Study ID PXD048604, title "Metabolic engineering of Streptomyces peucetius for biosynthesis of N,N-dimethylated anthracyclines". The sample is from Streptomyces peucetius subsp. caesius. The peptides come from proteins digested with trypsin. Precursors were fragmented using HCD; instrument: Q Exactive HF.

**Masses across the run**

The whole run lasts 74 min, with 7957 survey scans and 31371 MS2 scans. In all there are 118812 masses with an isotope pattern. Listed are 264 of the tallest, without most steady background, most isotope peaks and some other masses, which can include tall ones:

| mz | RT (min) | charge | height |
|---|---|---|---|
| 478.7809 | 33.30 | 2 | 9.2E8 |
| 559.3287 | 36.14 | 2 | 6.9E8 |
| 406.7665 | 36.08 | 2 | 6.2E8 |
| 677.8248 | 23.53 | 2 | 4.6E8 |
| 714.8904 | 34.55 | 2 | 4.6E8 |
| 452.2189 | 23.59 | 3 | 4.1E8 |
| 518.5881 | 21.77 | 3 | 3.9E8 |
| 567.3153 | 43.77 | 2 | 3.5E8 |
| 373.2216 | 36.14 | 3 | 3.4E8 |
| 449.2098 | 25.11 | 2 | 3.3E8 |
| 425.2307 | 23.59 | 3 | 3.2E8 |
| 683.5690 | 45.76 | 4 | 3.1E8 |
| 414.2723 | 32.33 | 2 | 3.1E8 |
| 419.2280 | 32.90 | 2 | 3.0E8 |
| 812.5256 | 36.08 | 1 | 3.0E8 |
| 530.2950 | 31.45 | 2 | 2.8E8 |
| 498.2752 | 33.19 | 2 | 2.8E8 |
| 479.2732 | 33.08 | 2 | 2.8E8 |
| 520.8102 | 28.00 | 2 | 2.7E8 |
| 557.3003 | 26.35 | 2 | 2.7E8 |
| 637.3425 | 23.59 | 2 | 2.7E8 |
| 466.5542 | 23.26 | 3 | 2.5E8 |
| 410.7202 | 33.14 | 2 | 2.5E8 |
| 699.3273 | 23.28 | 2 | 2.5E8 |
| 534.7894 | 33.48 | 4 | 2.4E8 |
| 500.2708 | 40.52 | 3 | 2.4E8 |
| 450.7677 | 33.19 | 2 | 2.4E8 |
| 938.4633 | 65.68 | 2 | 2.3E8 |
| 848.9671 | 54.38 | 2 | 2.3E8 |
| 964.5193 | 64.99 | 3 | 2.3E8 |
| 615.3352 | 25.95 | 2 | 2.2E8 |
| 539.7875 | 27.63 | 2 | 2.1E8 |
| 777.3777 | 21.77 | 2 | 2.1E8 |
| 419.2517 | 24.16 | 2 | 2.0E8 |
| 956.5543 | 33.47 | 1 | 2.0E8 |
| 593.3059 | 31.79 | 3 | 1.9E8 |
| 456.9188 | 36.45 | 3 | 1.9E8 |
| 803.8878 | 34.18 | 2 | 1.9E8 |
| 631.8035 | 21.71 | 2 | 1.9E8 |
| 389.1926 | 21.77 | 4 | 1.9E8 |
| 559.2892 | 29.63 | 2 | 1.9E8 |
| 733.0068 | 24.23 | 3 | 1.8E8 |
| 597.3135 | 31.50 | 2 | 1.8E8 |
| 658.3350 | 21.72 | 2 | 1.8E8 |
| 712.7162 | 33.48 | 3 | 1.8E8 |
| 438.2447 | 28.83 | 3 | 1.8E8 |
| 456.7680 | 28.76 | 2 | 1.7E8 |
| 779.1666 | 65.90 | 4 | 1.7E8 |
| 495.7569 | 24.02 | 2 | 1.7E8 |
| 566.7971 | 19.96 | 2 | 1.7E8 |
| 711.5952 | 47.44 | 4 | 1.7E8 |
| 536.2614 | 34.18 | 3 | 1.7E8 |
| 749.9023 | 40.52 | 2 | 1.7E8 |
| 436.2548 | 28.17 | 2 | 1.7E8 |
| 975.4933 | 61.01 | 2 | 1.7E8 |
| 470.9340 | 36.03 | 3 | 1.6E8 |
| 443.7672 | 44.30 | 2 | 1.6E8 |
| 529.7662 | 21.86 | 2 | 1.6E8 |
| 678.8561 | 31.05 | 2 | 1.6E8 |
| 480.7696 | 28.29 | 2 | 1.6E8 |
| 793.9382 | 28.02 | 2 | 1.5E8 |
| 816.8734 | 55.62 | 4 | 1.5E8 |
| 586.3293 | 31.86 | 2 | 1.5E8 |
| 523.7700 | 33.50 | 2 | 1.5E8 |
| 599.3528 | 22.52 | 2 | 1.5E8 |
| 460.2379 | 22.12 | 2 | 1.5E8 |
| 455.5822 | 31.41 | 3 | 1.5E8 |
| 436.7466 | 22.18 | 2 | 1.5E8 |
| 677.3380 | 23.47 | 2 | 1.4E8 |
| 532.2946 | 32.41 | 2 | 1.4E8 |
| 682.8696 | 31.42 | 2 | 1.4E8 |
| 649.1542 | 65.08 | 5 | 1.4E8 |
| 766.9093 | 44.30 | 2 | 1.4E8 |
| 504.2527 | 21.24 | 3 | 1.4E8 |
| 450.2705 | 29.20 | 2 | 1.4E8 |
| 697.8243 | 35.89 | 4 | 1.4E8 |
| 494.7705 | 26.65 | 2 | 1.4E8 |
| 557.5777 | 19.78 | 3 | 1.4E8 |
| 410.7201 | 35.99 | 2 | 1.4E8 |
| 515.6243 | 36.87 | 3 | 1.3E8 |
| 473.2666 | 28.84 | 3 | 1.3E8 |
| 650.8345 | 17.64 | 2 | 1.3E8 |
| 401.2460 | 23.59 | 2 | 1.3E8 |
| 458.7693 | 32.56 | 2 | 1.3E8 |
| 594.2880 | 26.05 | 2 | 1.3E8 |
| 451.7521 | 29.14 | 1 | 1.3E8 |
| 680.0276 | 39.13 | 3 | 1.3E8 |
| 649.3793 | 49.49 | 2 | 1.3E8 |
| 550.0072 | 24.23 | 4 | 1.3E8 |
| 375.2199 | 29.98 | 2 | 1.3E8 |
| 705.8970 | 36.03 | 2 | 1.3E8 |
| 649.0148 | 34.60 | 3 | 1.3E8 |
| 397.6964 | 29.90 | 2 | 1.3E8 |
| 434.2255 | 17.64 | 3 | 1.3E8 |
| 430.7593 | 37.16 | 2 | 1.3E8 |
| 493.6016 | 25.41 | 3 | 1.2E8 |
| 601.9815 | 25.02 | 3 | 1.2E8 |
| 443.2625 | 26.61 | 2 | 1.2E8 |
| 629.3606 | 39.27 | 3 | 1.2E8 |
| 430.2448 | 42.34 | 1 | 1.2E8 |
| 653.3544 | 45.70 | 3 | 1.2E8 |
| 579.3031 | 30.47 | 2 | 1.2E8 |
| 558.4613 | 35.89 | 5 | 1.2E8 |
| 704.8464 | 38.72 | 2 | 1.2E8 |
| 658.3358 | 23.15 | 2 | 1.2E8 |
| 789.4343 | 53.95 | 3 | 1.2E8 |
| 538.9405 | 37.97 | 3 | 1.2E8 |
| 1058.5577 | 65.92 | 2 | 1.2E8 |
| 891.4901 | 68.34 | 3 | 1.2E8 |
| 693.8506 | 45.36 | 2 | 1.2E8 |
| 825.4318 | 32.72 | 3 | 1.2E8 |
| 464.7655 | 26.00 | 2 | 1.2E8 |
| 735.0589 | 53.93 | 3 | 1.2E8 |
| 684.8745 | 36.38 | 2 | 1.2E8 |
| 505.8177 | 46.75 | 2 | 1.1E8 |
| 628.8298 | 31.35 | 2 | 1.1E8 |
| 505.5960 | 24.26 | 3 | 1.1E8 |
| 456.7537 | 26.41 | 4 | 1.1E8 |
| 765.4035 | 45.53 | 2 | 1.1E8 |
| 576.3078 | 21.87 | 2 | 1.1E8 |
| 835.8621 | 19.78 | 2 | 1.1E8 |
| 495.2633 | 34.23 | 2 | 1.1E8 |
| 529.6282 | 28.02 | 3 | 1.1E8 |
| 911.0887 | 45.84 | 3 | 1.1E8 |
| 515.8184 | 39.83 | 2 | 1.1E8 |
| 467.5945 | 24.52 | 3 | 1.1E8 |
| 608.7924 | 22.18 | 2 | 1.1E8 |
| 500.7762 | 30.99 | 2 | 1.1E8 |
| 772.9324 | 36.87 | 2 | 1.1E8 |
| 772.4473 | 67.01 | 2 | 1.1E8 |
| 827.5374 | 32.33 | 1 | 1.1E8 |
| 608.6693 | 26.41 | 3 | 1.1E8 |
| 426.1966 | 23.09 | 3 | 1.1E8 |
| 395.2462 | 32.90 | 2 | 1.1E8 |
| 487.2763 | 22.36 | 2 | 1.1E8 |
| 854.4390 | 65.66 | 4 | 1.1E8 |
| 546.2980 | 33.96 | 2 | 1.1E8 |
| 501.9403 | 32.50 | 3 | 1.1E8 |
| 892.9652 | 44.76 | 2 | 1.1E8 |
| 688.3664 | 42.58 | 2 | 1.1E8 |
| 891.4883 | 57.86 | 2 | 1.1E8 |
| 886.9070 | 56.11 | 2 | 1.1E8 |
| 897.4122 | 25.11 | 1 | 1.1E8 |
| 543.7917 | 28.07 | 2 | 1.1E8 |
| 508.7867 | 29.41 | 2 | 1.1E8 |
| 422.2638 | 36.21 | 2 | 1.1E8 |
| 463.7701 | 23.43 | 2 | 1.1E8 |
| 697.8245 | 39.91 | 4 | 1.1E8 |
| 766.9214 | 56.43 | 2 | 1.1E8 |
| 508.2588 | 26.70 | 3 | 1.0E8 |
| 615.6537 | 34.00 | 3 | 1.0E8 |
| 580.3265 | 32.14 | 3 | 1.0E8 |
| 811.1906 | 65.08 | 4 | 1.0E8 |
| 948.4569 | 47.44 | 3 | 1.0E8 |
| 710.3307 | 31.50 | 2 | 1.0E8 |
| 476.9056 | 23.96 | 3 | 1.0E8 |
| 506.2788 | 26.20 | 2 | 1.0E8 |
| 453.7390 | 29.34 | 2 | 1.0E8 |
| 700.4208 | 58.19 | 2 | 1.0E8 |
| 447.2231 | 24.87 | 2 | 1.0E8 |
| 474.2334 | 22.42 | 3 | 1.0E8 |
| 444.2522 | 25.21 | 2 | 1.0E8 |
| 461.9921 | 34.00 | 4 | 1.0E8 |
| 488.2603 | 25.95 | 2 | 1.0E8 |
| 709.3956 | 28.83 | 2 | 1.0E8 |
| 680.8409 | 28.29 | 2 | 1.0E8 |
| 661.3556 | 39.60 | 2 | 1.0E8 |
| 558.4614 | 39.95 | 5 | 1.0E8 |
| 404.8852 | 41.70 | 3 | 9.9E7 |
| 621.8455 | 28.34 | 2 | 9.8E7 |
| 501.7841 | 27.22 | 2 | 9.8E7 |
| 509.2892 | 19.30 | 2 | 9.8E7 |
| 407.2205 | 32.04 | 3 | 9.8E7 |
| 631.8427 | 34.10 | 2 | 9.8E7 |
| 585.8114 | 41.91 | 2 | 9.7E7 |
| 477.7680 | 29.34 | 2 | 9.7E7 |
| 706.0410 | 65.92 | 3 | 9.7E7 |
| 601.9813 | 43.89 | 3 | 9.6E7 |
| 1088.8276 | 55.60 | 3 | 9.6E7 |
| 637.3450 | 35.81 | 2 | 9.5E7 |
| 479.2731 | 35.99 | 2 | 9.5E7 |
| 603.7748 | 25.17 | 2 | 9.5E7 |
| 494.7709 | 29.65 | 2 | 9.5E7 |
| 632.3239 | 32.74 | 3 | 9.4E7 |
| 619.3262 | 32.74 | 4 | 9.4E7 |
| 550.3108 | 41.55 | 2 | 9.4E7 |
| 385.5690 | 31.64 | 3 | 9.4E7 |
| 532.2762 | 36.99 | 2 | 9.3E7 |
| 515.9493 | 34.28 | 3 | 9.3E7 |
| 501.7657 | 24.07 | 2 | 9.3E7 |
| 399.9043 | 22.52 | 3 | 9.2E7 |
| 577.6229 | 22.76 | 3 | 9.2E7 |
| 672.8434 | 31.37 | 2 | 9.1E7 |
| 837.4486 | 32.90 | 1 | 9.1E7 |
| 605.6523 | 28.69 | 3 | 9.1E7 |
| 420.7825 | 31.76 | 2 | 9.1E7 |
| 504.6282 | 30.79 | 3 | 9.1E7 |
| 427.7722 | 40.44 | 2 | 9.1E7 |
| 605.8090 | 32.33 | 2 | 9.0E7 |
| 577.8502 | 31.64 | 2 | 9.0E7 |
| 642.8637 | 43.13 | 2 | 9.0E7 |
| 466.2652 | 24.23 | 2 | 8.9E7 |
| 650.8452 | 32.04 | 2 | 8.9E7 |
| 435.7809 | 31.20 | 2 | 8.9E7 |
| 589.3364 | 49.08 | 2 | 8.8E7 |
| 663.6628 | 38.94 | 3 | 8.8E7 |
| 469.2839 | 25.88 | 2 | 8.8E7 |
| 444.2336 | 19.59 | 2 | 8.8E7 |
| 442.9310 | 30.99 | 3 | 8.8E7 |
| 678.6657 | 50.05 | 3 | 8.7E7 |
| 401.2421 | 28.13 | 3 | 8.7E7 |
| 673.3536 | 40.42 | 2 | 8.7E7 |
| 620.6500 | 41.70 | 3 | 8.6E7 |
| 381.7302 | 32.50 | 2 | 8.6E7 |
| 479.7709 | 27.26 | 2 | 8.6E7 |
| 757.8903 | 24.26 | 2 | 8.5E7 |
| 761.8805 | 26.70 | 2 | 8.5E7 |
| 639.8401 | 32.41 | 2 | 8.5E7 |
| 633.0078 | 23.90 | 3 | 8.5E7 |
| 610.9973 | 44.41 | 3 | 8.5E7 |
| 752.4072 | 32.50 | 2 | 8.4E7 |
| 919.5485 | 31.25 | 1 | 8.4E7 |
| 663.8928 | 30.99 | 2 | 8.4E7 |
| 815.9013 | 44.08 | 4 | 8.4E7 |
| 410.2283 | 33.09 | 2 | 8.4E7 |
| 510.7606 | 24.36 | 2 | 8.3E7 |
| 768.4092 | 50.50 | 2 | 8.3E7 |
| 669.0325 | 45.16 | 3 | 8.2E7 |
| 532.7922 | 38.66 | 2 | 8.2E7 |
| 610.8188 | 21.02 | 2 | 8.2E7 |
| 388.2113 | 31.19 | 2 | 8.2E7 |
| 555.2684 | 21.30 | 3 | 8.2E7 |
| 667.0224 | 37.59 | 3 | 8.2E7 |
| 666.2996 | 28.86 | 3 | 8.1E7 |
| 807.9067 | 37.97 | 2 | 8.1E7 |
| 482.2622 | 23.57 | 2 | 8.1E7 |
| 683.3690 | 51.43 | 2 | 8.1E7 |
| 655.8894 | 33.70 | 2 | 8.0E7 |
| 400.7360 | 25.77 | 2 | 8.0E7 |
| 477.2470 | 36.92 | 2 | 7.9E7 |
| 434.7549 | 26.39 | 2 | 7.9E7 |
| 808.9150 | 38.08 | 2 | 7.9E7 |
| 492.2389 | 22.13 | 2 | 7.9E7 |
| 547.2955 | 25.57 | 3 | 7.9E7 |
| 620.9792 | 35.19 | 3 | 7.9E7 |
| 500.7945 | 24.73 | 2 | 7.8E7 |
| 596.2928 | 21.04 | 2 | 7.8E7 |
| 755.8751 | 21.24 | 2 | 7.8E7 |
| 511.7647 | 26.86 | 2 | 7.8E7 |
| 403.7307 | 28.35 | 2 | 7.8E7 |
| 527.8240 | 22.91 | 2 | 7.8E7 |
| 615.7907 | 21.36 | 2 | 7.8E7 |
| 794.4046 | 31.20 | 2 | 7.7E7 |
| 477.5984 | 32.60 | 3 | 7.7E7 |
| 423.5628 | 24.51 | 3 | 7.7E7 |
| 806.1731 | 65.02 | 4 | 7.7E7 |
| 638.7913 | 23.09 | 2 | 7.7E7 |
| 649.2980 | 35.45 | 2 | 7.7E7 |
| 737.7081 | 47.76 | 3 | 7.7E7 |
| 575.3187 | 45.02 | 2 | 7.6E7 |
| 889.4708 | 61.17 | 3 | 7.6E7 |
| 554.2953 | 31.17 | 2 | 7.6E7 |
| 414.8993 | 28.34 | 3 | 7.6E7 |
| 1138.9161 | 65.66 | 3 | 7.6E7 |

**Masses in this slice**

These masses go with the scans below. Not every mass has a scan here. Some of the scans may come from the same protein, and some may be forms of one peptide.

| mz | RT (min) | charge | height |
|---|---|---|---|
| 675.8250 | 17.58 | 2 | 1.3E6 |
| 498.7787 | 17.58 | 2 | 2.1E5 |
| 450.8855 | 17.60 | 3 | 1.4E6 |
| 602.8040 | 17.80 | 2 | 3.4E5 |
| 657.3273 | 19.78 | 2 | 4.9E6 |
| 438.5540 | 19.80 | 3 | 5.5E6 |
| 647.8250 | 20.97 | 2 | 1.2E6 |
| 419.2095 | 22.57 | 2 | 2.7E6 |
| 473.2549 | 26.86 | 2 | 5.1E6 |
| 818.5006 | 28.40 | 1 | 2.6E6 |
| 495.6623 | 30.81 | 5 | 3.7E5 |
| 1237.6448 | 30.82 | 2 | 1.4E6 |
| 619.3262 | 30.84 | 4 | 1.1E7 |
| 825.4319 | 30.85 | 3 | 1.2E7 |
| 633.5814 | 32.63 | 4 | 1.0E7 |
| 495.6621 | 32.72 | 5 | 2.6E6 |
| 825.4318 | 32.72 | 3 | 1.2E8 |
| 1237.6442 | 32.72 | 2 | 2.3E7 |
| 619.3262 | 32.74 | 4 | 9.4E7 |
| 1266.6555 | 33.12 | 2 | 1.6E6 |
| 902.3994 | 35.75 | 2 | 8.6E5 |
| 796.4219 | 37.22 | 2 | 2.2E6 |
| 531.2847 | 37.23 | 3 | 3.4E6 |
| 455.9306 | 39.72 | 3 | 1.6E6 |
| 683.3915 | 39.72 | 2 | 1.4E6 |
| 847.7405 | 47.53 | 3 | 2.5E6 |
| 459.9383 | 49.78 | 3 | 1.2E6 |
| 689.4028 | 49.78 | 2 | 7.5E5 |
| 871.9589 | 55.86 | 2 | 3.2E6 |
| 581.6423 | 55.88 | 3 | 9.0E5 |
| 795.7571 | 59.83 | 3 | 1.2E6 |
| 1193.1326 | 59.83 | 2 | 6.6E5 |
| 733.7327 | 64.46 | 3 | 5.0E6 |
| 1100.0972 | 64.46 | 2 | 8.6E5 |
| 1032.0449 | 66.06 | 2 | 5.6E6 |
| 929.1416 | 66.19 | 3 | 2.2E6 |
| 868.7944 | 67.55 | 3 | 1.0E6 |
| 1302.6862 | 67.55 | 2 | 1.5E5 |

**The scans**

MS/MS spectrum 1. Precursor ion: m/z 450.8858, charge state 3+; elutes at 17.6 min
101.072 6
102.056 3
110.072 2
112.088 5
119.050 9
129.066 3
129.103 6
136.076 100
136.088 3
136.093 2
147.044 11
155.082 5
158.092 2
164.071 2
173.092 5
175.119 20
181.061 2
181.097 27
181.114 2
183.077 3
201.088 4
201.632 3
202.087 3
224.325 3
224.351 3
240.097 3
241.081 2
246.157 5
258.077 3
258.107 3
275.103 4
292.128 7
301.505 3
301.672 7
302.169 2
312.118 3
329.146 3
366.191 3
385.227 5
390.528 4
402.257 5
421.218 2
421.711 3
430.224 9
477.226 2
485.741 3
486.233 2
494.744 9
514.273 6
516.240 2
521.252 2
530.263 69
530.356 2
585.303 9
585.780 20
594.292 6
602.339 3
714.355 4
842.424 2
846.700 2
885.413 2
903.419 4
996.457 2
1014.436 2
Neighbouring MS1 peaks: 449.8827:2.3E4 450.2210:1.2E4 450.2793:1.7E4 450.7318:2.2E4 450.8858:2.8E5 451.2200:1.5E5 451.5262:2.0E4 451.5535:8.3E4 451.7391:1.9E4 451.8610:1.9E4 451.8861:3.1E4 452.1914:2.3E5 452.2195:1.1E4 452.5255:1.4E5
Putative IDs:
  YQAEQEAEARR: firm
Fragment matches:
175.119,y1
402.257,y3
201.632,y3²⁺
602.339,y5
301.672,y5²⁺
366.191,y6²⁺
430.224,y7²⁺
494.744,y8²⁺
530.263,y9²⁺
594.292,y10²⁺
292.128,b2
158.092,y1-NH3
385.227,y3-NH3
514.273,y4-NH3
714.355,y6-NH3
421.218,y7-H2O²⁺
421.711,y7-NH3²⁺
485.741,y8-H2O²⁺
486.233,y8-NH3²⁺
521.252,y9-H2O²⁺
585.780,y10-NH3²⁺
275.103,b2-NH3
173.092,internal AE-CO
183.077,internal AE-H2O
201.088,internal AE
240.097,internal EQ-H2O
258.107,internal EQ
329.146,internal QAE
101.072,imm Q
102.056,imm E
112.088,imm R-NH3
136.076,imm Y

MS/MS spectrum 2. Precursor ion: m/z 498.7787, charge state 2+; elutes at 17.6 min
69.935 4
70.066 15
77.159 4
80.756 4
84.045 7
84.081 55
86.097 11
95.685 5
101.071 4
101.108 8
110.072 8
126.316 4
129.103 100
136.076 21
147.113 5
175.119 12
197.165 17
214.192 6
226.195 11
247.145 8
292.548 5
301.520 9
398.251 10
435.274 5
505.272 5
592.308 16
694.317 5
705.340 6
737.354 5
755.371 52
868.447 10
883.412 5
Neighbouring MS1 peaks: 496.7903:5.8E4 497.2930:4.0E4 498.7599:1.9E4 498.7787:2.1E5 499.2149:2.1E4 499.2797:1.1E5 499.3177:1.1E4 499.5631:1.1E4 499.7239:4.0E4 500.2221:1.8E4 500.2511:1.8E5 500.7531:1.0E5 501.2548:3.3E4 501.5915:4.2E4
Putative IDs:
  KIYSTATGR: firm
Source protein: Acyl-coenzyme A thioesterase THEM4 (OGH68_28005, A0ABY6ID51)
Fragment matches:
175.119,y1
505.272,y5
592.308,y6
755.371,y7
868.447,y8
737.354,y7-H2O
101.108,a1
214.192,a2
84.081,imm K-NH3
86.097,imm L/I
136.076,imm Y

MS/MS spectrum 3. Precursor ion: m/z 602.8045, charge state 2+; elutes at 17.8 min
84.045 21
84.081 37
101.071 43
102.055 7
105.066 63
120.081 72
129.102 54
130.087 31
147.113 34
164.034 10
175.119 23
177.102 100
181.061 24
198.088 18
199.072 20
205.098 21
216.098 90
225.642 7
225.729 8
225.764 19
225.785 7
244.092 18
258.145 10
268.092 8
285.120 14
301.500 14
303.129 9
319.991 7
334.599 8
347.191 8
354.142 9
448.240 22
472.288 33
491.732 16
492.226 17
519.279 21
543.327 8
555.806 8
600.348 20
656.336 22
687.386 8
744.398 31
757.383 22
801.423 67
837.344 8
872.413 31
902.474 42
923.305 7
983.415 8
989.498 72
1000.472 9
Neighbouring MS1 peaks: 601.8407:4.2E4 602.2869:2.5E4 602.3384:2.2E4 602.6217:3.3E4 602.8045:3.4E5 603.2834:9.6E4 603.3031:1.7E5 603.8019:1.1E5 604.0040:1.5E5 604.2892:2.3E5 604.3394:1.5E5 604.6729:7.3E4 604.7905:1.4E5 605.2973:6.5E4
Putative IDs:
  SQSTGGSGAPTVR: good
Fragment matches:
175.119,y1
472.288,y4
543.327,y5
600.348,y6
687.386,y7
744.398,y8
801.423,y9
902.474,y10
989.498,y11
216.098,b2
303.129,b3
198.088,b2-H2O
199.072,b2-NH3
285.120,b3-H2O
84.045,imm Q-NH3
101.071,imm Q

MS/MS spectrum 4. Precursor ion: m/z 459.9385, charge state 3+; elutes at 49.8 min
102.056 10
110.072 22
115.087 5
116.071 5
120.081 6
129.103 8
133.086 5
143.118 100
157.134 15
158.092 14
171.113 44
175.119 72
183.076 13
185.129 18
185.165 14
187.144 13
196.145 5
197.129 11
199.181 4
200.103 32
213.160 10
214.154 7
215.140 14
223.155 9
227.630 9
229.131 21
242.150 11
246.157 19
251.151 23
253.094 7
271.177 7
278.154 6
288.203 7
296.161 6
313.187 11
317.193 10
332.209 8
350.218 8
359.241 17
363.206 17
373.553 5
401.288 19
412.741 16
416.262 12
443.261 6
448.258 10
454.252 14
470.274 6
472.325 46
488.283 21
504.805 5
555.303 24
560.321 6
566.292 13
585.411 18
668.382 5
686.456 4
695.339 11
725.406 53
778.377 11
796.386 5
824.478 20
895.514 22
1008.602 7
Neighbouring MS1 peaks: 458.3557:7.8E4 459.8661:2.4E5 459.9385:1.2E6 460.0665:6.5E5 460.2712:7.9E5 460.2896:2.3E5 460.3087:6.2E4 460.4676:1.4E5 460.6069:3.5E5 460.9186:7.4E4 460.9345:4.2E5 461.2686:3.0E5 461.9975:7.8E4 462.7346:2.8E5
Putative IDs:
  GLAQLAVGLTHAAR: firm
Source protein: DUF309 domain-containing protein (OGH68_33105, A0ABY6IFL6)
Fragment matches:
175.119,y1
246.157,y2
317.193,y3
454.252,y4
227.630,y4²⁺
555.303,y5
278.154,y5²⁺
668.382,y6
725.406,y7
363.206,y7²⁺
824.478,y8
412.741,y8²⁺
895.514,y9
448.258,y9²⁺
1008.602,y10
504.805,y10²⁺
171.113,b2
242.150,b3
158.092,y1-NH3
229.131,y2-NH3
560.321,y11-NH3²⁺
143.118,a2
214.154,a3
157.134,internal LA-CO
185.129,internal LA
187.144,internal LT-CO
197.129,internal LT-H2O
200.103,internal AQ
215.140,internal LT
313.187,internal LAQ
110.072,imm H

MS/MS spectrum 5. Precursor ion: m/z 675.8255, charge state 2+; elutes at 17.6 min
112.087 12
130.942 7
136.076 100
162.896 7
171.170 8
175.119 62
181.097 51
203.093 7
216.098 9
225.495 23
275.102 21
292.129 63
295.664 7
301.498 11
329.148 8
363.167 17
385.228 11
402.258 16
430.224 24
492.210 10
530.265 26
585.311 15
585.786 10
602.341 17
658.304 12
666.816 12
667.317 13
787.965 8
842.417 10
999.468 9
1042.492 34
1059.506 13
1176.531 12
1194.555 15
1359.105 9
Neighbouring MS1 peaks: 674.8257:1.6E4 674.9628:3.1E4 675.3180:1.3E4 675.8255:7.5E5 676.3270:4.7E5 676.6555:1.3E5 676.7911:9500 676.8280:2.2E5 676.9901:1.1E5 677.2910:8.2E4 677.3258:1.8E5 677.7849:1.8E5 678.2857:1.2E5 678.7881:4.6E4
The same neutral mass as scan 1, at another charge and at about the same time. Shared peaks include scan 1's b2, y1, y3, y5, y7²⁺ and y9²⁺.
Putative IDs:
  YQAEQEAEARR: firm
Fragment matches:
175.119,y1
402.258,y3
602.341,y5
430.224,y7²⁺
530.265,y9²⁺
292.129,b2
363.167,b3
492.210,b4
1176.531,b10
385.228,y3-NH3
585.311,y5-NH3
842.417,y7-NH3
1042.492,y9-NH3
585.786,y10-NH3²⁺
275.102,b2-NH3
666.816,prec-H2O²⁺
667.317,prec-NH3²⁺
329.148,internal QAE
112.087,imm R-NH3
136.076,imm Y

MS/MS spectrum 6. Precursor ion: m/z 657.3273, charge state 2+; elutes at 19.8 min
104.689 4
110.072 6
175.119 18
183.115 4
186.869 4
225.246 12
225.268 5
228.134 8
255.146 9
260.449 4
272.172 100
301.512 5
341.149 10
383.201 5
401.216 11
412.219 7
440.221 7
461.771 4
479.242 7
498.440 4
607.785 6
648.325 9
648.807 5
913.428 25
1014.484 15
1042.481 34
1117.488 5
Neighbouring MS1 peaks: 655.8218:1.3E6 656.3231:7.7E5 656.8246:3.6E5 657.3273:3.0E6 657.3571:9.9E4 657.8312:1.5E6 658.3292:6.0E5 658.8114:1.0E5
Putative IDs:
  LNEGVERDEPR: firm
Fragment matches:
175.119,y1
272.172,y2
401.216,y3
479.242,y8²⁺
228.134,b2
1042.481,b9
255.146,y2-NH3
383.201,y3-H2O
1014.484,a9
648.325,prec-H2O²⁺
648.807,prec-NH3²⁺

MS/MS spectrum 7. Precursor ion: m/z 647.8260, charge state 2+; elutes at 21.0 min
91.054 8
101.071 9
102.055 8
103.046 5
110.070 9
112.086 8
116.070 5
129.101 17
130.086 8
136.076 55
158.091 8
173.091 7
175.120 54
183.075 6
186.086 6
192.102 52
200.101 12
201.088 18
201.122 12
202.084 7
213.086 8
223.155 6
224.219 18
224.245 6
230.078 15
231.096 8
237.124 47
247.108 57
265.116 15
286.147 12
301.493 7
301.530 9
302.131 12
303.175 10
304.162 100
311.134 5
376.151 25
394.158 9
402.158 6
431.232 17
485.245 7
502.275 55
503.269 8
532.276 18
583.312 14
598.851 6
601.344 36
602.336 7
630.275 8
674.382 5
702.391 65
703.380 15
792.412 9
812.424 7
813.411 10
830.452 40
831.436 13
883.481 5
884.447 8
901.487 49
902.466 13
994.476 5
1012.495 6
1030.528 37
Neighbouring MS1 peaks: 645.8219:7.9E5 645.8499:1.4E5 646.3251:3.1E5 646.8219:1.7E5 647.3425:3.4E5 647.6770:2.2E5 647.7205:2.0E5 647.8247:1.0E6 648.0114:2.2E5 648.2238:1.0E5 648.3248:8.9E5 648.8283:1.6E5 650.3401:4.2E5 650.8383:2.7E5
Putative IDs:
  YTEAQTVAQQR: firm
Source protein: Succinic semialdehyde dehydrogenase (OGH68_21775, A0ABY6ICA0)
Fragment matches:
175.120,y1
303.175,y2
431.232,y3
502.275,y4
601.344,y5
702.391,y6
830.452,y7
901.487,y8
1030.528,y9
265.116,b2
394.158,b3
158.091,y1-NH3
286.147,y2-NH3
485.245,y4-NH3
883.481,y8-H2O
247.108,b2-H2O
376.151,b3-H2O
237.124,a2
173.091,internal EA-CO
183.075,internal EA-H2O
201.088,internal EA
201.122,internal TV
213.086,internal TE-H2O
231.096,internal TE
101.071,imm Q
102.055,imm E
112.086,imm R-NH3
136.076,imm Y

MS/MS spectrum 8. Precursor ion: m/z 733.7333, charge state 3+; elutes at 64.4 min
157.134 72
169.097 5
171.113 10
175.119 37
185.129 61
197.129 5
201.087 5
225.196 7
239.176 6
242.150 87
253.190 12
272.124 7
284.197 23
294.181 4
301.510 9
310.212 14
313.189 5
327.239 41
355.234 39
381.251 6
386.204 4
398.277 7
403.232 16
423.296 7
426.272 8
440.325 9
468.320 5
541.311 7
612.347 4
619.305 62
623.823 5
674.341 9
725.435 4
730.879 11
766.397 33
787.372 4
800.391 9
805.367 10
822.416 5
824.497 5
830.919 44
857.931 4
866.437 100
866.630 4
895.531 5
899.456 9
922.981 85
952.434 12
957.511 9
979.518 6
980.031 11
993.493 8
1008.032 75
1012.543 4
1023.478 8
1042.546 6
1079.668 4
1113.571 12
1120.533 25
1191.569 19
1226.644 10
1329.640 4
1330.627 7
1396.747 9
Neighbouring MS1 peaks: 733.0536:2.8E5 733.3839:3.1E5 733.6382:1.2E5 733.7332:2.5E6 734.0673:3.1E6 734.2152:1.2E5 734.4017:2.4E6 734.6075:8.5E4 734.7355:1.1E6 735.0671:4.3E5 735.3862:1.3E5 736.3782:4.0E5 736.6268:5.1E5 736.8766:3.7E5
Putative IDs:
  ALGLLAEALRAPAFADSEVER: firm
Fragment matches:
175.119,y1
403.232,y3
619.305,y5
805.367,y7
952.434,y8
1023.478,y9
1120.533,y10
1191.569,y11
674.341,y12²⁺
730.879,y13²⁺
766.397,y14²⁺
830.919,y15²⁺
866.437,y16²⁺
922.981,y17²⁺
979.518,y18²⁺
1008.032,y19²⁺
185.129,b2
242.150,b3
355.234,b4
468.320,b5
386.204,y3-NH3
857.931,y16-NH3²⁺
157.134,a2
327.239,a4
440.325,a5
169.097,internal AP
171.113,internal LG
201.087,internal AE
272.124,internal AEA
284.197,internal LGL

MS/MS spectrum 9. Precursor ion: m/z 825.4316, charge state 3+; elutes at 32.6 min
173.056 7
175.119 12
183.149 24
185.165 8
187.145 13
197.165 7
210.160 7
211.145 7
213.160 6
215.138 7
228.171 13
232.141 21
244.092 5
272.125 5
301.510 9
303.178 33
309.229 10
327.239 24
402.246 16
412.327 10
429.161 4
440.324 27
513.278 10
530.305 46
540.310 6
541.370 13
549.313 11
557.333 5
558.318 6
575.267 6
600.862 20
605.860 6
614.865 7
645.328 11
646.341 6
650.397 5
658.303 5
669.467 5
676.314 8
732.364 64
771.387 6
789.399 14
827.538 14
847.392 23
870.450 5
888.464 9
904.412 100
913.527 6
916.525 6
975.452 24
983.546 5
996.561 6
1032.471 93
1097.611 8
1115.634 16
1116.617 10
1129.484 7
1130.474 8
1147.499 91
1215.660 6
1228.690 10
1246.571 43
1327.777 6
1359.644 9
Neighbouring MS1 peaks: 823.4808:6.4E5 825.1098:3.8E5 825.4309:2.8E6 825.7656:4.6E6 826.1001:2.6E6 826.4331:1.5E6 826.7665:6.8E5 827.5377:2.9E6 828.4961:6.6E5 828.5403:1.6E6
Putative IDs:
  KVVITKDETTIVDGAGDSDQVAGR: firm
Fragment matches:
175.119,y1
232.141,y2
303.178,y3
402.246,y4
530.305,y5
645.328,y6
732.364,y7
847.392,y8
904.412,y9
975.452,y10
1032.471,y11
1147.499,y12
1246.571,y13
1359.644,y14
228.171,b2
327.239,b3
440.324,b4
541.370,b5
669.467,b6
913.527,b8
1115.634,b10
558.318,b10²⁺
614.865,b11²⁺
1327.777,b12
513.278,y5-NH3
1129.484,y12-H2O
1130.474,y12-NH3
210.160,b2-H2O
211.145,b2-NH3
309.229,b3-H2O
1097.611,b10-H2O
549.313,b10-H2O²⁺
605.860,b11-H2O²⁺
412.327,a4
173.056,internal DG
185.165,internal VI-CO
187.145,internal IT-CO
213.160,internal VI
215.138,internal IT
244.092,internal DQ
272.125,internal VDG

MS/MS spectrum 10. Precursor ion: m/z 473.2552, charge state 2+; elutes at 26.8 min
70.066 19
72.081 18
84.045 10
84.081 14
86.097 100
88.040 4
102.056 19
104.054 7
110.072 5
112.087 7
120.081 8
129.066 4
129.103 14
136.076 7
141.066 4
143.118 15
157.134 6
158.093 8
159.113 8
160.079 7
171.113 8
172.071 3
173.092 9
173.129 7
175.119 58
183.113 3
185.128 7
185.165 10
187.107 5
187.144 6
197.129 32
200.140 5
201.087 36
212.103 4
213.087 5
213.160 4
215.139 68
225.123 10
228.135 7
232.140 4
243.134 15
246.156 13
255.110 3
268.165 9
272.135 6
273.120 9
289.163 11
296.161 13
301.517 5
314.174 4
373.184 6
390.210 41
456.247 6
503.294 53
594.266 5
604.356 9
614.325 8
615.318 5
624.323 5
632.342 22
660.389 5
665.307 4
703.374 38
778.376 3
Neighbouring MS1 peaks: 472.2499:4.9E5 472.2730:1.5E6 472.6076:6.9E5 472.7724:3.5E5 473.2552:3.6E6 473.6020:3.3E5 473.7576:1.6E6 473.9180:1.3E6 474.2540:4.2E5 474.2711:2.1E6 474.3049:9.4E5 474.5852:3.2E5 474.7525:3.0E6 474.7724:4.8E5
Putative IDs:
  ELAEITNR: fair
  ELAELTNR: speculative
Leucine and isoleucine cannot be told apart here.
Source protein: NADP-dependent malic enzyme (OGH68_24625, A0ABY6IBG4)
Fragment matches (first sequence):
175.119,y1
289.163,y2
390.210,y3
503.294,y4
632.342,y5
703.374,y6
243.134,b2
314.174,b3
158.093,y1-NH3
272.135,y2-NH3
373.184,y3-NH3
614.325,y5-H2O
615.318,y5-NH3
225.123,b2-H2O
296.161,b3-H2O
102.056,a1
215.139,a2
157.134,internal LA-CO
173.092,internal AE-CO
185.128,internal LA
201.087,internal AE
84.045,imm E-H2O
86.097,imm L/I
112.087,imm R-NH3

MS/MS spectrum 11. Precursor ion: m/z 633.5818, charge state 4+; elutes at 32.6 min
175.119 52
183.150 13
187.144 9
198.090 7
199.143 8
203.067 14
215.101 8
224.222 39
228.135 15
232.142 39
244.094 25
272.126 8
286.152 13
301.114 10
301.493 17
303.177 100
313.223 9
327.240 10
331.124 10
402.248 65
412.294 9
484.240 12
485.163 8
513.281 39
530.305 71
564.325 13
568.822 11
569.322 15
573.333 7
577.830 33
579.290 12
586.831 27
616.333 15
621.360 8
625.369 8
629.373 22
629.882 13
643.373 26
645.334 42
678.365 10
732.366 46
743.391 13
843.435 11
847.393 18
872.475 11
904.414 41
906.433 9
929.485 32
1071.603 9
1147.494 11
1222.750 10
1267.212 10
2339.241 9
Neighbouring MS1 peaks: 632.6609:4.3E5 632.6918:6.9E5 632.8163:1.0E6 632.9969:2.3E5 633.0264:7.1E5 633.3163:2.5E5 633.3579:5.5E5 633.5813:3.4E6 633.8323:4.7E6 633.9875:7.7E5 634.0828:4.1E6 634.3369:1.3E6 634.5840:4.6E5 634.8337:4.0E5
Putative IDs:
  KVVITK(cam)DETTIVDGAGDSDQVAGR: speculative
  (cam)-KVVITKDETTIVDGAGDSDQVAGR: speculative
  KVVITKDE(cam)TTIVDGAGDSDQVAGR: speculative
  KVVITKD(cam)ETTIVDGAGDSDQVAGR: speculative
The doubt is over which residue is modified.
Fragment matches (first sequence):
175.119,y1
232.142,y2
303.177,y3
402.248,y4
530.305,y5
645.334,y6
732.366,y7
847.393,y8
904.414,y9
1147.494,y12
327.240,b3
1071.603,b9
586.831,b10²⁺
643.373,b11²⁺
286.152,y3-NH3
513.281,y5-NH3
577.830,b10-H2O²⁺
199.143,internal VV
203.067,internal DS
228.135,internal QV
244.094,internal DQ
272.126,internal VDG
301.114,internal DGAG
331.124,internal SDQ

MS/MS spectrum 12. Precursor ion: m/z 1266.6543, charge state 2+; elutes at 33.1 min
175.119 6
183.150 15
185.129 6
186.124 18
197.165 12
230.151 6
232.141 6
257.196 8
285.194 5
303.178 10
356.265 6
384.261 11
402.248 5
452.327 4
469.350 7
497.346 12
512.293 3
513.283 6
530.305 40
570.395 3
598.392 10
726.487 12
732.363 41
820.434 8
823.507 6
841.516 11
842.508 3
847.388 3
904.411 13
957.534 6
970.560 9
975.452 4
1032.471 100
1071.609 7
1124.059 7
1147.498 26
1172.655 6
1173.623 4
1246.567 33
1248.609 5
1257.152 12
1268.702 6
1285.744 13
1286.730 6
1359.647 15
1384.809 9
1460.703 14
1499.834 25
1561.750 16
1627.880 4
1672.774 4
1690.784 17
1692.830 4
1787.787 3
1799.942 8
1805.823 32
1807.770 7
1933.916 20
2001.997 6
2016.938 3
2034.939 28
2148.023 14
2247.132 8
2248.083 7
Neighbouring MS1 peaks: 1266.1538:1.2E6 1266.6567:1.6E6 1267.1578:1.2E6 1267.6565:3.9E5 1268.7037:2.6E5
Putative IDs:
  K(cm)VVITKDETTIVDGAGDSDQVAGR: speculative
Fragment matches:
175.119,y1
232.141,y2
303.178,y3
402.248,y4
530.305,y5
732.363,y7
847.388,y8
904.411,y9
975.452,y10
1032.471,y11
1147.498,y12
1246.567,y13
1359.647,y14
1460.703,y15
1561.750,y16
1690.784,y17
1805.823,y18
1933.916,y19
2034.939,y20
2148.023,y21
2247.132,y22
1124.059,y22²⁺
842.508,b7
1173.623,b10
1286.730,b11
513.283,y5-NH3
1672.774,y17-H2O
1787.787,y18-H2O
2016.938,y20-H2O
1268.702,b11-H2O
230.151,internal TK

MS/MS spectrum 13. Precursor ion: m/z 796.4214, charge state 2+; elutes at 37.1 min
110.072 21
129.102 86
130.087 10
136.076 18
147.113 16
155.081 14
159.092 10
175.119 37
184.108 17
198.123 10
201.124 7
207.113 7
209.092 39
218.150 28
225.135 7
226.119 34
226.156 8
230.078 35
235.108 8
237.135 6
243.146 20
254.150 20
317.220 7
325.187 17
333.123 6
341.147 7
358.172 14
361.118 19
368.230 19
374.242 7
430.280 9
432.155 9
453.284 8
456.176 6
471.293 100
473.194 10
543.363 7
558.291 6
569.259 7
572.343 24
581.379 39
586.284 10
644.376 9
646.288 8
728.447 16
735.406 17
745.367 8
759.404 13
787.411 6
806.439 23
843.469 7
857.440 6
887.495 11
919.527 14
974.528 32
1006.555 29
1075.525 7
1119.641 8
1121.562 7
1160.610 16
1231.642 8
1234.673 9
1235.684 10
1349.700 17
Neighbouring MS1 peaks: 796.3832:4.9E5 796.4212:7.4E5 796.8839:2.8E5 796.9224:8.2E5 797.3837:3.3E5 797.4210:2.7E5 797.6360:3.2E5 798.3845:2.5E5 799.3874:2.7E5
Putative IDs:
  NKDDLSLAYTPGVAK: firm
Source protein: NADP-dependent malic enzyme (OGH68_24625, A0ABY6IBG4)
Fragment matches:
147.113,y1
218.150,y2
317.220,y3
374.242,y4
471.293,y5
572.343,y6
735.406,y7
806.439,y8
919.527,y9
1006.555,y10
1119.641,y11
1234.673,y12
1349.700,y13
243.146,b2
358.172,b3
473.194,b4
586.284,b5
857.440,b8
1121.562,b10
129.102,y1-H2O
130.087,y1-NH3
201.124,y2-NH3
225.135,b2-H2O
226.119,b2-NH3
341.147,b3-NH3
456.176,b4-NH3
569.259,b5-NH3
558.291,a5
787.411,prec-H2O²⁺
155.081,internal PG
207.113,internal AY-CO
235.108,internal AY
254.150,internal PGV
325.187,internal PGVA
136.076,imm Y
1235.684,y12+i
Probable co-eluting peptide: DNMAWSKDELVQR/2 at m/z 796.38, with y1 175.119, b2 230.078, b3 361.118, b4 432.155, y5 644.376, y6 759.404, y7 887.495, y8 974.528, y9 1160.610, y10 1231.642

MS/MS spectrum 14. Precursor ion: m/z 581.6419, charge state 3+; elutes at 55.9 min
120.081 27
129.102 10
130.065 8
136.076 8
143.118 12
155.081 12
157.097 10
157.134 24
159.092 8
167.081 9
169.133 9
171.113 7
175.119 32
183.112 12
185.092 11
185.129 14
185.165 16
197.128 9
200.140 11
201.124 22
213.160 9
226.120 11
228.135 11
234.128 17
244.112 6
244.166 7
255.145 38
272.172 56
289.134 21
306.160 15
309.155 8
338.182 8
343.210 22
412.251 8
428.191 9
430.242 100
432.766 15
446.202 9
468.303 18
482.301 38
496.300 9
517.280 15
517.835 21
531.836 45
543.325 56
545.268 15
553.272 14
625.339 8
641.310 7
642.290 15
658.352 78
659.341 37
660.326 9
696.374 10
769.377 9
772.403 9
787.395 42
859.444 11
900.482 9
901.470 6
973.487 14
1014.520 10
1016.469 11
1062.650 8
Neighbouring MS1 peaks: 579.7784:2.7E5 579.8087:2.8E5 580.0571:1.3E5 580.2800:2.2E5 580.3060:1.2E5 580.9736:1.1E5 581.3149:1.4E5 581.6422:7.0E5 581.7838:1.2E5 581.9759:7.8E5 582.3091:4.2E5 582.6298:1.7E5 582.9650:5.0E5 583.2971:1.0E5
Putative IDs:
  LAPSFGGVNLEDISAPR: firm
Source protein: NADP-dependent malic enzyme (OGH68_24625, A0ABY6IBG4)
Fragment matches:
175.119,y1
272.172,y2
343.210,y3
430.242,y4
543.325,y5
658.352,y6
787.395,y7
900.482,y8
1014.520,y9
185.129,b2
255.145,y2-NH3
769.377,y7-H2O
157.134,a2
129.102,internal GV-CO
157.097,internal GV
167.081,internal PS-H2O
183.112,internal IS-H2O
185.092,internal PS
200.140,internal NL-CO
201.124,internal IS
228.135,internal NL
446.202,internal PSFGG
120.081,imm F
Probable co-eluting peptide: WFPGATLNYAEHALR/3 at m/z 582.63, with y4 496.300, y5 625.339, y7 859.444, y8 973.487

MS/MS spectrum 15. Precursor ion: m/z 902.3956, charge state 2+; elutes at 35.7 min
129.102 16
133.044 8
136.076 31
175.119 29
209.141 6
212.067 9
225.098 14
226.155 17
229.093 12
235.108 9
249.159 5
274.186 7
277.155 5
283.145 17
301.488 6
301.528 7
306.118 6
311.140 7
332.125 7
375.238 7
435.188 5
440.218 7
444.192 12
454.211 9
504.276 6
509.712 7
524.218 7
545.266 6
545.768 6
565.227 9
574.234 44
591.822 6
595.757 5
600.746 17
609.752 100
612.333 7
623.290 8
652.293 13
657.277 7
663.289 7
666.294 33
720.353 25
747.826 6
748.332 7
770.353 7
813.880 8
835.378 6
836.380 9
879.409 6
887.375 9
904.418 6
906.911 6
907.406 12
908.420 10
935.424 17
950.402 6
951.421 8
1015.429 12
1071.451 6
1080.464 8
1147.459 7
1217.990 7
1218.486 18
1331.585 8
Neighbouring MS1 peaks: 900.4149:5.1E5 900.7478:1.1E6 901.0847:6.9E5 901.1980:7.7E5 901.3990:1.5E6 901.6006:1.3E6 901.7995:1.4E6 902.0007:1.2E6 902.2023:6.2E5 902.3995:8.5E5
Putative IDs:
  HSEHATSHMEALYFSG: firm
Fragment matches:
225.098,b2
663.289,b6
887.375,b8
444.192,b8²⁺
509.712,b9²⁺
1147.459,b10
574.234,b10²⁺
1218.486,b11
609.752,b11²⁺
1331.585,b12
666.294,b12²⁺
747.826,b13²⁺
435.188,b8-H2O²⁺
565.227,b10-H2O²⁺
600.746,b11-H2O²⁺
235.108,internal FS
249.159,internal LY-CO
277.155,internal LY
283.145,internal YF-CO
311.140,internal YF
332.125,internal MEA
136.076,imm Y
748.332,b13²⁺+i

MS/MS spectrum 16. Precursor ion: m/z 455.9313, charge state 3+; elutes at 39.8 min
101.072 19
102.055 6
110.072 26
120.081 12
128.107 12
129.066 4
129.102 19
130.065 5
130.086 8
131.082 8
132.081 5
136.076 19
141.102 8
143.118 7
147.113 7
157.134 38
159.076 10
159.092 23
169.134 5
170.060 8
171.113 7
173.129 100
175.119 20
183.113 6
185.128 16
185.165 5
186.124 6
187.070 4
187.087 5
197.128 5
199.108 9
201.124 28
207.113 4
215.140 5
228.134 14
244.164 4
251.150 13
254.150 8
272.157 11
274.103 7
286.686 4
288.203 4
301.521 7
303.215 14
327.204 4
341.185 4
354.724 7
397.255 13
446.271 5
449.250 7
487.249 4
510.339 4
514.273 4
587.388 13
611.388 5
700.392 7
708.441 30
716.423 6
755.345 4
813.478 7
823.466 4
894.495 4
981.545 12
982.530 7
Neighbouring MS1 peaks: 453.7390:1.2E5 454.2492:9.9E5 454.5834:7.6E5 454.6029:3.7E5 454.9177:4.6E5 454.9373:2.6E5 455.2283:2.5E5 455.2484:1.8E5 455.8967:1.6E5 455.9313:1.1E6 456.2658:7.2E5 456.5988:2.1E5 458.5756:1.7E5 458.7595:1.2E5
Putative IDs:
  TVALSADPTLHLK: firm
Fragment matches:
147.113,y1
397.255,y3
510.339,y4
611.388,y5
708.441,y6
354.724,y6²⁺
823.466,y7
894.495,y8
981.545,y9
201.124,b2
272.157,b3
129.102,y1-H2O
130.086,y1-NH3
183.113,b2-H2O
254.150,b3-H2O
173.129,a2
244.164,a3
274.103,internal SAD
449.250,internal PTLH
110.072,imm H

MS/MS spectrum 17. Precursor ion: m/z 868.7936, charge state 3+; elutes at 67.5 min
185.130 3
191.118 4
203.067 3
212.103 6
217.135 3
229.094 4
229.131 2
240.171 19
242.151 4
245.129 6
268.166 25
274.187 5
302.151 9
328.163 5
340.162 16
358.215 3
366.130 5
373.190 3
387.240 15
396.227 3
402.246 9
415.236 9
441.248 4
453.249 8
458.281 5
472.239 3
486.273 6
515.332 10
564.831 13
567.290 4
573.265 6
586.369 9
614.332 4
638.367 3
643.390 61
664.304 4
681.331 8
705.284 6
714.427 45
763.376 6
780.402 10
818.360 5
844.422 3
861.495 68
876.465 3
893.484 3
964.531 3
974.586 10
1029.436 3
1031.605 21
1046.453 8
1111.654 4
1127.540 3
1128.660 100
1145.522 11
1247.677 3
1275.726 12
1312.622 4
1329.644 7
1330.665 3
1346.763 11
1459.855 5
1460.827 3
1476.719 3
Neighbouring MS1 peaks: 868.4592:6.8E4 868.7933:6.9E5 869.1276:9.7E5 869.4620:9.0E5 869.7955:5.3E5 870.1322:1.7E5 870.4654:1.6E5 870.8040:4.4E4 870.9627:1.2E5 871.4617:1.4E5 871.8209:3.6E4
Putative IDs:
  SDYPNQINNVLAFPGIFAGALQVR: firm
Source protein: NADP-dependent malic enzyme (OGH68_24625, A0ABY6IBG4)
Fragment matches:
274.187,y2
402.246,y3
515.332,y4
586.369,y5
643.390,y6
714.427,y7
861.495,y8
974.586,y9
1031.605,y10
1128.660,y11
564.831,y11²⁺
1275.726,y12
638.367,y12²⁺
1346.763,y13
1459.855,y14
203.067,b2
366.130,b3
705.284,b6
818.360,b7
1046.453,b9
1145.522,b10
1329.644,b12
1476.719,b13
1029.436,b9-NH3
1312.622,b12-NH3
185.130,internal LA
212.103,internal PN
217.135,internal FP-CO
229.094,internal NN
242.151,internal QI
245.129,internal FP
268.166,internal PGI
302.151,internal FPG
328.163,internal NNV
340.162,internal PNQ
373.190,internal AFPG
415.236,internal FPGI
441.248,internal INNV
453.249,internal PNQI
486.273,internal PGIFA
567.290,internal PNQIN
681.331,internal PNQINN

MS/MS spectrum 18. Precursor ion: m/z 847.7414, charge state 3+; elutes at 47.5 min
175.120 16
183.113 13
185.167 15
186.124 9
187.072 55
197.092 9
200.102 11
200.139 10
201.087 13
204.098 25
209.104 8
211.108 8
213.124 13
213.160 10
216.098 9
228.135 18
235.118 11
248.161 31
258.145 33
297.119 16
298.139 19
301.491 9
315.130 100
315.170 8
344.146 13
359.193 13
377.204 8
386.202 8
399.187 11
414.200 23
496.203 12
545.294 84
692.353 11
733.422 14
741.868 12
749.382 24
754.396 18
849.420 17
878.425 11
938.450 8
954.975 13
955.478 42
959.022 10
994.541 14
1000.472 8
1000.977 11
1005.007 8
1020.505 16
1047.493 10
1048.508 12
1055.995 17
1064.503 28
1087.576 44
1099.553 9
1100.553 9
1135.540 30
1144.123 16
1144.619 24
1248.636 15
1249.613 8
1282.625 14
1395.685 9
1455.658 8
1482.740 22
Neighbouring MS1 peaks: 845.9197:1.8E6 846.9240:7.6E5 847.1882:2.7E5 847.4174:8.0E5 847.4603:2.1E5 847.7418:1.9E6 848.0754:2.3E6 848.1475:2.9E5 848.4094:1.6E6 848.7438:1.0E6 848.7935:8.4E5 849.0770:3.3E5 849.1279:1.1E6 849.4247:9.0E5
Putative IDs:
  DAQVQSAGNTSPHLAWEGFPAETK: firm
Fragment matches:
248.161,y2
377.204,y3
545.294,y5
692.353,y6
749.382,y7
878.425,y8
1064.503,y9
1135.540,y10
1248.636,y11
1482.740,y13
741.868,y13²⁺
1000.472,y19²⁺
187.072,b2
315.130,b3
414.200,b4
1047.493,b20²⁺
359.193,y3-H2O
1055.995,y20-NH3²⁺
297.119,b3-H2O
386.202,a4
200.102,internal AQ
200.139,internal QV-CO
201.087,internal AE
216.098,internal QS
228.135,internal QV
235.118,internal PH
298.139,internal PAE
399.187,internal PAET
1000.977,y19²⁺+i

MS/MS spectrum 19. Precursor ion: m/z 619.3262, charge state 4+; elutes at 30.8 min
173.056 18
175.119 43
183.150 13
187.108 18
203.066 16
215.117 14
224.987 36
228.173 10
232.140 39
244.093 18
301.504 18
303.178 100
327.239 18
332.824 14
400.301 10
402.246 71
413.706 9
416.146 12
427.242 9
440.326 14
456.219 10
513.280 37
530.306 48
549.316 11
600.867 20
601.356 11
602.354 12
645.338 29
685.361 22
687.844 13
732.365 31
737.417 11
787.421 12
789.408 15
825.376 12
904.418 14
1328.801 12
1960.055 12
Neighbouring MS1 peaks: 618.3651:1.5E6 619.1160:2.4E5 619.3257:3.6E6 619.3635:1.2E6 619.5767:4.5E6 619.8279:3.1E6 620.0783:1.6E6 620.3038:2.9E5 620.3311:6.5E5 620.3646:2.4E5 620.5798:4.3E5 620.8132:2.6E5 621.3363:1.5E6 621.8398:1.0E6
Same neutral mass as scan 9, in a different charge state, but 2 min earlier. Recurring here: scan 9's y1, y2, y3, y4, y5, y6, y7 and y9.
Putative IDs:
  KVVITKDETTIVDGAGDSDQVAGR: good
Fragment matches:
175.119,y1
232.140,y2
303.178,y3
402.246,y4
530.306,y5
645.338,y6
732.365,y7
904.418,y9
228.173,b2
327.239,b3
440.326,b4
215.117,y2-NH3
513.280,y5-NH3
549.316,b10-H2O²⁺
173.056,internal DG
203.066,internal DS
244.093,internal DQ

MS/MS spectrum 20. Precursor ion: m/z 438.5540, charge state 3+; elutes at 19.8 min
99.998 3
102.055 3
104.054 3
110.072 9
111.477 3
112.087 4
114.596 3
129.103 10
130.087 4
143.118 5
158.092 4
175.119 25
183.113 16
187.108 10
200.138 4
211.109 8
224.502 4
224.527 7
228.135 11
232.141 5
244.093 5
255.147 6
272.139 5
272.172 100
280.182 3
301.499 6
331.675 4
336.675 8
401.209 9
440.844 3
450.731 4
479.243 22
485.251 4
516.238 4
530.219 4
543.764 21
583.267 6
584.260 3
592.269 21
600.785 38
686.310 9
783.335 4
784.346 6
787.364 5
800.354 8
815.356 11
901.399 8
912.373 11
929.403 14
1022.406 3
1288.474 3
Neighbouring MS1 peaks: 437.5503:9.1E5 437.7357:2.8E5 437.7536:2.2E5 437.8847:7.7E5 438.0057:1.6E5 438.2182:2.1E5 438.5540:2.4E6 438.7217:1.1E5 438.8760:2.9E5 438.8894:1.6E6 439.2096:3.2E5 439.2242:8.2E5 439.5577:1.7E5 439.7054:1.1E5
Same neutral mass as scan 6, in a different charge state and at about the same time. Shared peaks include scan 6's b2, y1, y2 and y8²⁺.
Putative IDs:
  LNEGVERDEPR: firm
Fragment matches:
175.119,y1
272.172,y2
516.238,y4
336.675,y5²⁺
450.731,y7²⁺
479.243,y8²⁺
543.764,y9²⁺
600.785,y10²⁺
228.135,b2
158.092,y1-NH3
255.147,y2-NH3
592.269,y10-NH3²⁺
211.109,b2-NH3
200.138,a2
244.093,internal NE
530.219,internal ERDE
102.055,imm E
112.087,imm R-NH3

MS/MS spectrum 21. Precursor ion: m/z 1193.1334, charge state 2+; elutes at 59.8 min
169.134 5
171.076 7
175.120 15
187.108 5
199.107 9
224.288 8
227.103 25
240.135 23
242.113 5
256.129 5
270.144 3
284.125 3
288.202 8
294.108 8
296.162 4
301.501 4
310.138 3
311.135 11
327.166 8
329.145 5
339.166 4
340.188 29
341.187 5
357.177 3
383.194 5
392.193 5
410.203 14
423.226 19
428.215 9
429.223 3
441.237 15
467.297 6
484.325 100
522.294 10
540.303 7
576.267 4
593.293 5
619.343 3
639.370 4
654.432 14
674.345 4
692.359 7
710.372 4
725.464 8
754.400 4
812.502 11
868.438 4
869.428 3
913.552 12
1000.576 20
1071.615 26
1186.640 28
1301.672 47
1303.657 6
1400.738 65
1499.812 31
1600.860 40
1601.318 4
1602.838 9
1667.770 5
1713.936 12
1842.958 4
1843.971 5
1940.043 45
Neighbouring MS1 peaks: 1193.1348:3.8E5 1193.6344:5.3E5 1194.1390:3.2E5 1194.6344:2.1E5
Putative IDs:
  ASVSTPELTVVDDASTSAGIPVLR: firm
Fragment matches:
175.120,y1
288.202,y2
484.325,y4
654.432,y6
725.464,y7
812.502,y8
913.552,y9
1000.576,y10
1071.615,y11
1186.640,y12
1301.672,y13
1400.738,y14
1499.812,y15
1600.860,y16
1713.936,y17
1842.958,y18
1940.043,y19
467.297,y4-NH3
692.359,y14-NH3²⁺
240.135,b3-H2O
327.166,b4-H2O
428.215,b5-H2O
868.438,b9-H2O
187.108,internal SV
199.107,internal TP
227.103,internal PE
340.188,internal PEL
441.237,internal TPEL
540.303,internal PELTV
639.370,internal PELTVV
1843.971,y18+i

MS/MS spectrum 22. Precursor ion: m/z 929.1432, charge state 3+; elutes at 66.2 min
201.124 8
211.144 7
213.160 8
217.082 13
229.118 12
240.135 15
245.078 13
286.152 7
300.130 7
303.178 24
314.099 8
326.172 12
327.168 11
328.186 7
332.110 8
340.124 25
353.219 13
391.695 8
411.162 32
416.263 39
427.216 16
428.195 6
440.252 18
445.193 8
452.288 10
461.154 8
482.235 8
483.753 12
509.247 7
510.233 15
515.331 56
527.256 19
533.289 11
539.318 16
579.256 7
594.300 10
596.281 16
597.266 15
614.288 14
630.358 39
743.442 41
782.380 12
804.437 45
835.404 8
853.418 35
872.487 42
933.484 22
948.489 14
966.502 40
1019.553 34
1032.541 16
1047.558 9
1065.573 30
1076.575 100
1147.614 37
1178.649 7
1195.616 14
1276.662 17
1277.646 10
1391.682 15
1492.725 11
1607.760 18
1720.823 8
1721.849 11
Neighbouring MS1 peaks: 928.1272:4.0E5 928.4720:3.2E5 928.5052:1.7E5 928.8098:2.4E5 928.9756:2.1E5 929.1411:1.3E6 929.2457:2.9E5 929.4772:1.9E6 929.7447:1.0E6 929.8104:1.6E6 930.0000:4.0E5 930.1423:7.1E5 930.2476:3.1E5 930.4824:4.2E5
Putative IDs:
  QGGGGAVSPAALVIDTDEAGFELDVLQR: firm
Fragment matches:
303.178,y2
416.263,y3
515.331,y4
630.358,y5
743.442,y6
872.487,y7
1019.553,y8
1076.575,y9
1147.614,y10
1276.662,y11
1391.682,y12
1492.725,y13
1607.760,y14
1720.823,y15
300.130,b4
428.195,b6
527.256,b7
614.288,b8
782.380,b10
853.418,b11
966.502,b12
1065.573,b13
1178.649,b14
286.152,y2-NH3
340.124,b5-NH3
411.162,b6-NH3
509.247,b7-H2O
510.233,b7-NH3
596.281,b8-H2O
597.266,b8-NH3
835.404,b11-H2O
948.489,b12-H2O
1047.558,b13-H2O
201.124,internal ID-CO
213.160,internal LV
217.082,internal DT
229.118,internal ID
240.135,internal PAA
245.078,internal DE
314.099,internal DTD-H2O
327.168,internal SPAA
328.186,internal VID
332.110,internal DTD
353.219,internal PAAL
445.193,internal IDTD
452.288,internal PAALV
461.154,internal DTDE

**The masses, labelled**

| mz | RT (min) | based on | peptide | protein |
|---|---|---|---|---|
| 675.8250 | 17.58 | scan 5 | YQAEQEAEARR | - |
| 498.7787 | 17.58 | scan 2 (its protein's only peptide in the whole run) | KIYSTATGR | Acyl-coenzyme A thioesterase THEM4 (A0ABY6ID51) (rests on one peptide) |
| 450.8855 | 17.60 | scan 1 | YQAEQEAEARR | - |
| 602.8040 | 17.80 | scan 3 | SQSTGGSGAPTVR | - |
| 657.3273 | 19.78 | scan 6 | LNEGVERDEPR | - |
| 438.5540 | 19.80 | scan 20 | LNEGVERDEPR | - |
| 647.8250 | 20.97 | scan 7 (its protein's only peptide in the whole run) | YTEAQTVAQQR | Succinic semialdehyde dehydrogenase (A0ABY6ICA0) (rests on one peptide) |
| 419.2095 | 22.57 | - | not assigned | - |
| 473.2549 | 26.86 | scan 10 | ELAEITNR (I or L uncertain) | NADP-dependent malic enzyme (A0ABY6IBG4) |
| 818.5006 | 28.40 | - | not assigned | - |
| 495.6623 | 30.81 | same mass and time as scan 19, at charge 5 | KVVITKDETTIVDGAGDSDQVAGR | - |
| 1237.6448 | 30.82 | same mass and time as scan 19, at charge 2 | KVVITKDETTIVDGAGDSDQVAGR | - |
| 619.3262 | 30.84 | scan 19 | KVVITKDETTIVDGAGDSDQVAGR | - |
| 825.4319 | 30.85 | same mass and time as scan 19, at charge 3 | KVVITKDETTIVDGAGDSDQVAGR | - |
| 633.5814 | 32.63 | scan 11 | KVVITK(cam)DETTIVDGAGDSDQVAGR (only a guess) | - |
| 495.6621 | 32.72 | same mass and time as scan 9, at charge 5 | KVVITKDETTIVDGAGDSDQVAGR | - |
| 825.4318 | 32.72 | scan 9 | KVVITKDETTIVDGAGDSDQVAGR | - |
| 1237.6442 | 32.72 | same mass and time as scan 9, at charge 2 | KVVITKDETTIVDGAGDSDQVAGR | - |
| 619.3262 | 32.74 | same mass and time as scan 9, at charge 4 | KVVITKDETTIVDGAGDSDQVAGR | - |
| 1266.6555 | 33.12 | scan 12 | K(cm)VVITKDETTIVDGAGDSDQVAGR (only a guess) | - |
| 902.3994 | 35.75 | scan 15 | HSEHATSHMEALYFSG | - |
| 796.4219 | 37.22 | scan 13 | NKDDLSLAYTPGVAK | NADP-dependent malic enzyme (A0ABY6IBG4) |
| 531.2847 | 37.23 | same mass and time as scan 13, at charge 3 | NKDDLSLAYTPGVAK | NADP-dependent malic enzyme (A0ABY6IBG4) |
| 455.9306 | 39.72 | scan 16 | TVALSADPTLHLK | - |
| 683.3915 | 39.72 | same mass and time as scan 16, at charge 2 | TVALSADPTLHLK | - |
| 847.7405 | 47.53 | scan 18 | DAQVQSAGNTSPHLAWEGFPAETK | - |
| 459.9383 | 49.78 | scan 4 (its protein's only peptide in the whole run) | GLAQLAVGLTHAAR | DUF309 domain-containing protein (A0ABY6IFL6) (rests on one peptide) |
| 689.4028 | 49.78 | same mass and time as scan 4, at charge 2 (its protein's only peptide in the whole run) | GLAQLAVGLTHAAR | DUF309 domain-containing protein (A0ABY6IFL6) (rests on one peptide) |
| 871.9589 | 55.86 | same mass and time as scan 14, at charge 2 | LAPSFGGVNLEDISAPR | NADP-dependent malic enzyme (A0ABY6IBG4) |
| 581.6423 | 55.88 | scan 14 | LAPSFGGVNLEDISAPR | NADP-dependent malic enzyme (A0ABY6IBG4) |
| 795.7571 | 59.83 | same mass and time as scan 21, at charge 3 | ASVSTPELTVVDDASTSAGIPVLR | - |
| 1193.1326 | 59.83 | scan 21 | ASVSTPELTVVDDASTSAGIPVLR | - |
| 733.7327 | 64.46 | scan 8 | ALGLLAEALRAPAFADSEVER | - |
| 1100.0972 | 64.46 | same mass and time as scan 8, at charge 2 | ALGLLAEALRAPAFADSEVER | - |
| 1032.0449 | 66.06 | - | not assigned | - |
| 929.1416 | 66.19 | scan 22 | QGGGGAVSPAALVIDTDEAGFELDVLQR | - |
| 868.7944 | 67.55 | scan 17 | SDYPNQINNVLAFPGIFAGALQVR | NADP-dependent malic enzyme (A0ABY6IBG4) |
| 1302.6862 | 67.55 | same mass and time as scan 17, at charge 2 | SDYPNQINNVLAFPGIFAGALQVR | NADP-dependent malic enzyme (A0ABY6IBG4) |

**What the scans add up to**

- Scans 10, 13, 14 and 17: 4 peptides of NADP-dependent malic enzyme (OGH68_24625, A0ABY6IBG4). These scans cover residues 44-58, 139-155, 249-256 and 322-345 of its 403 residues.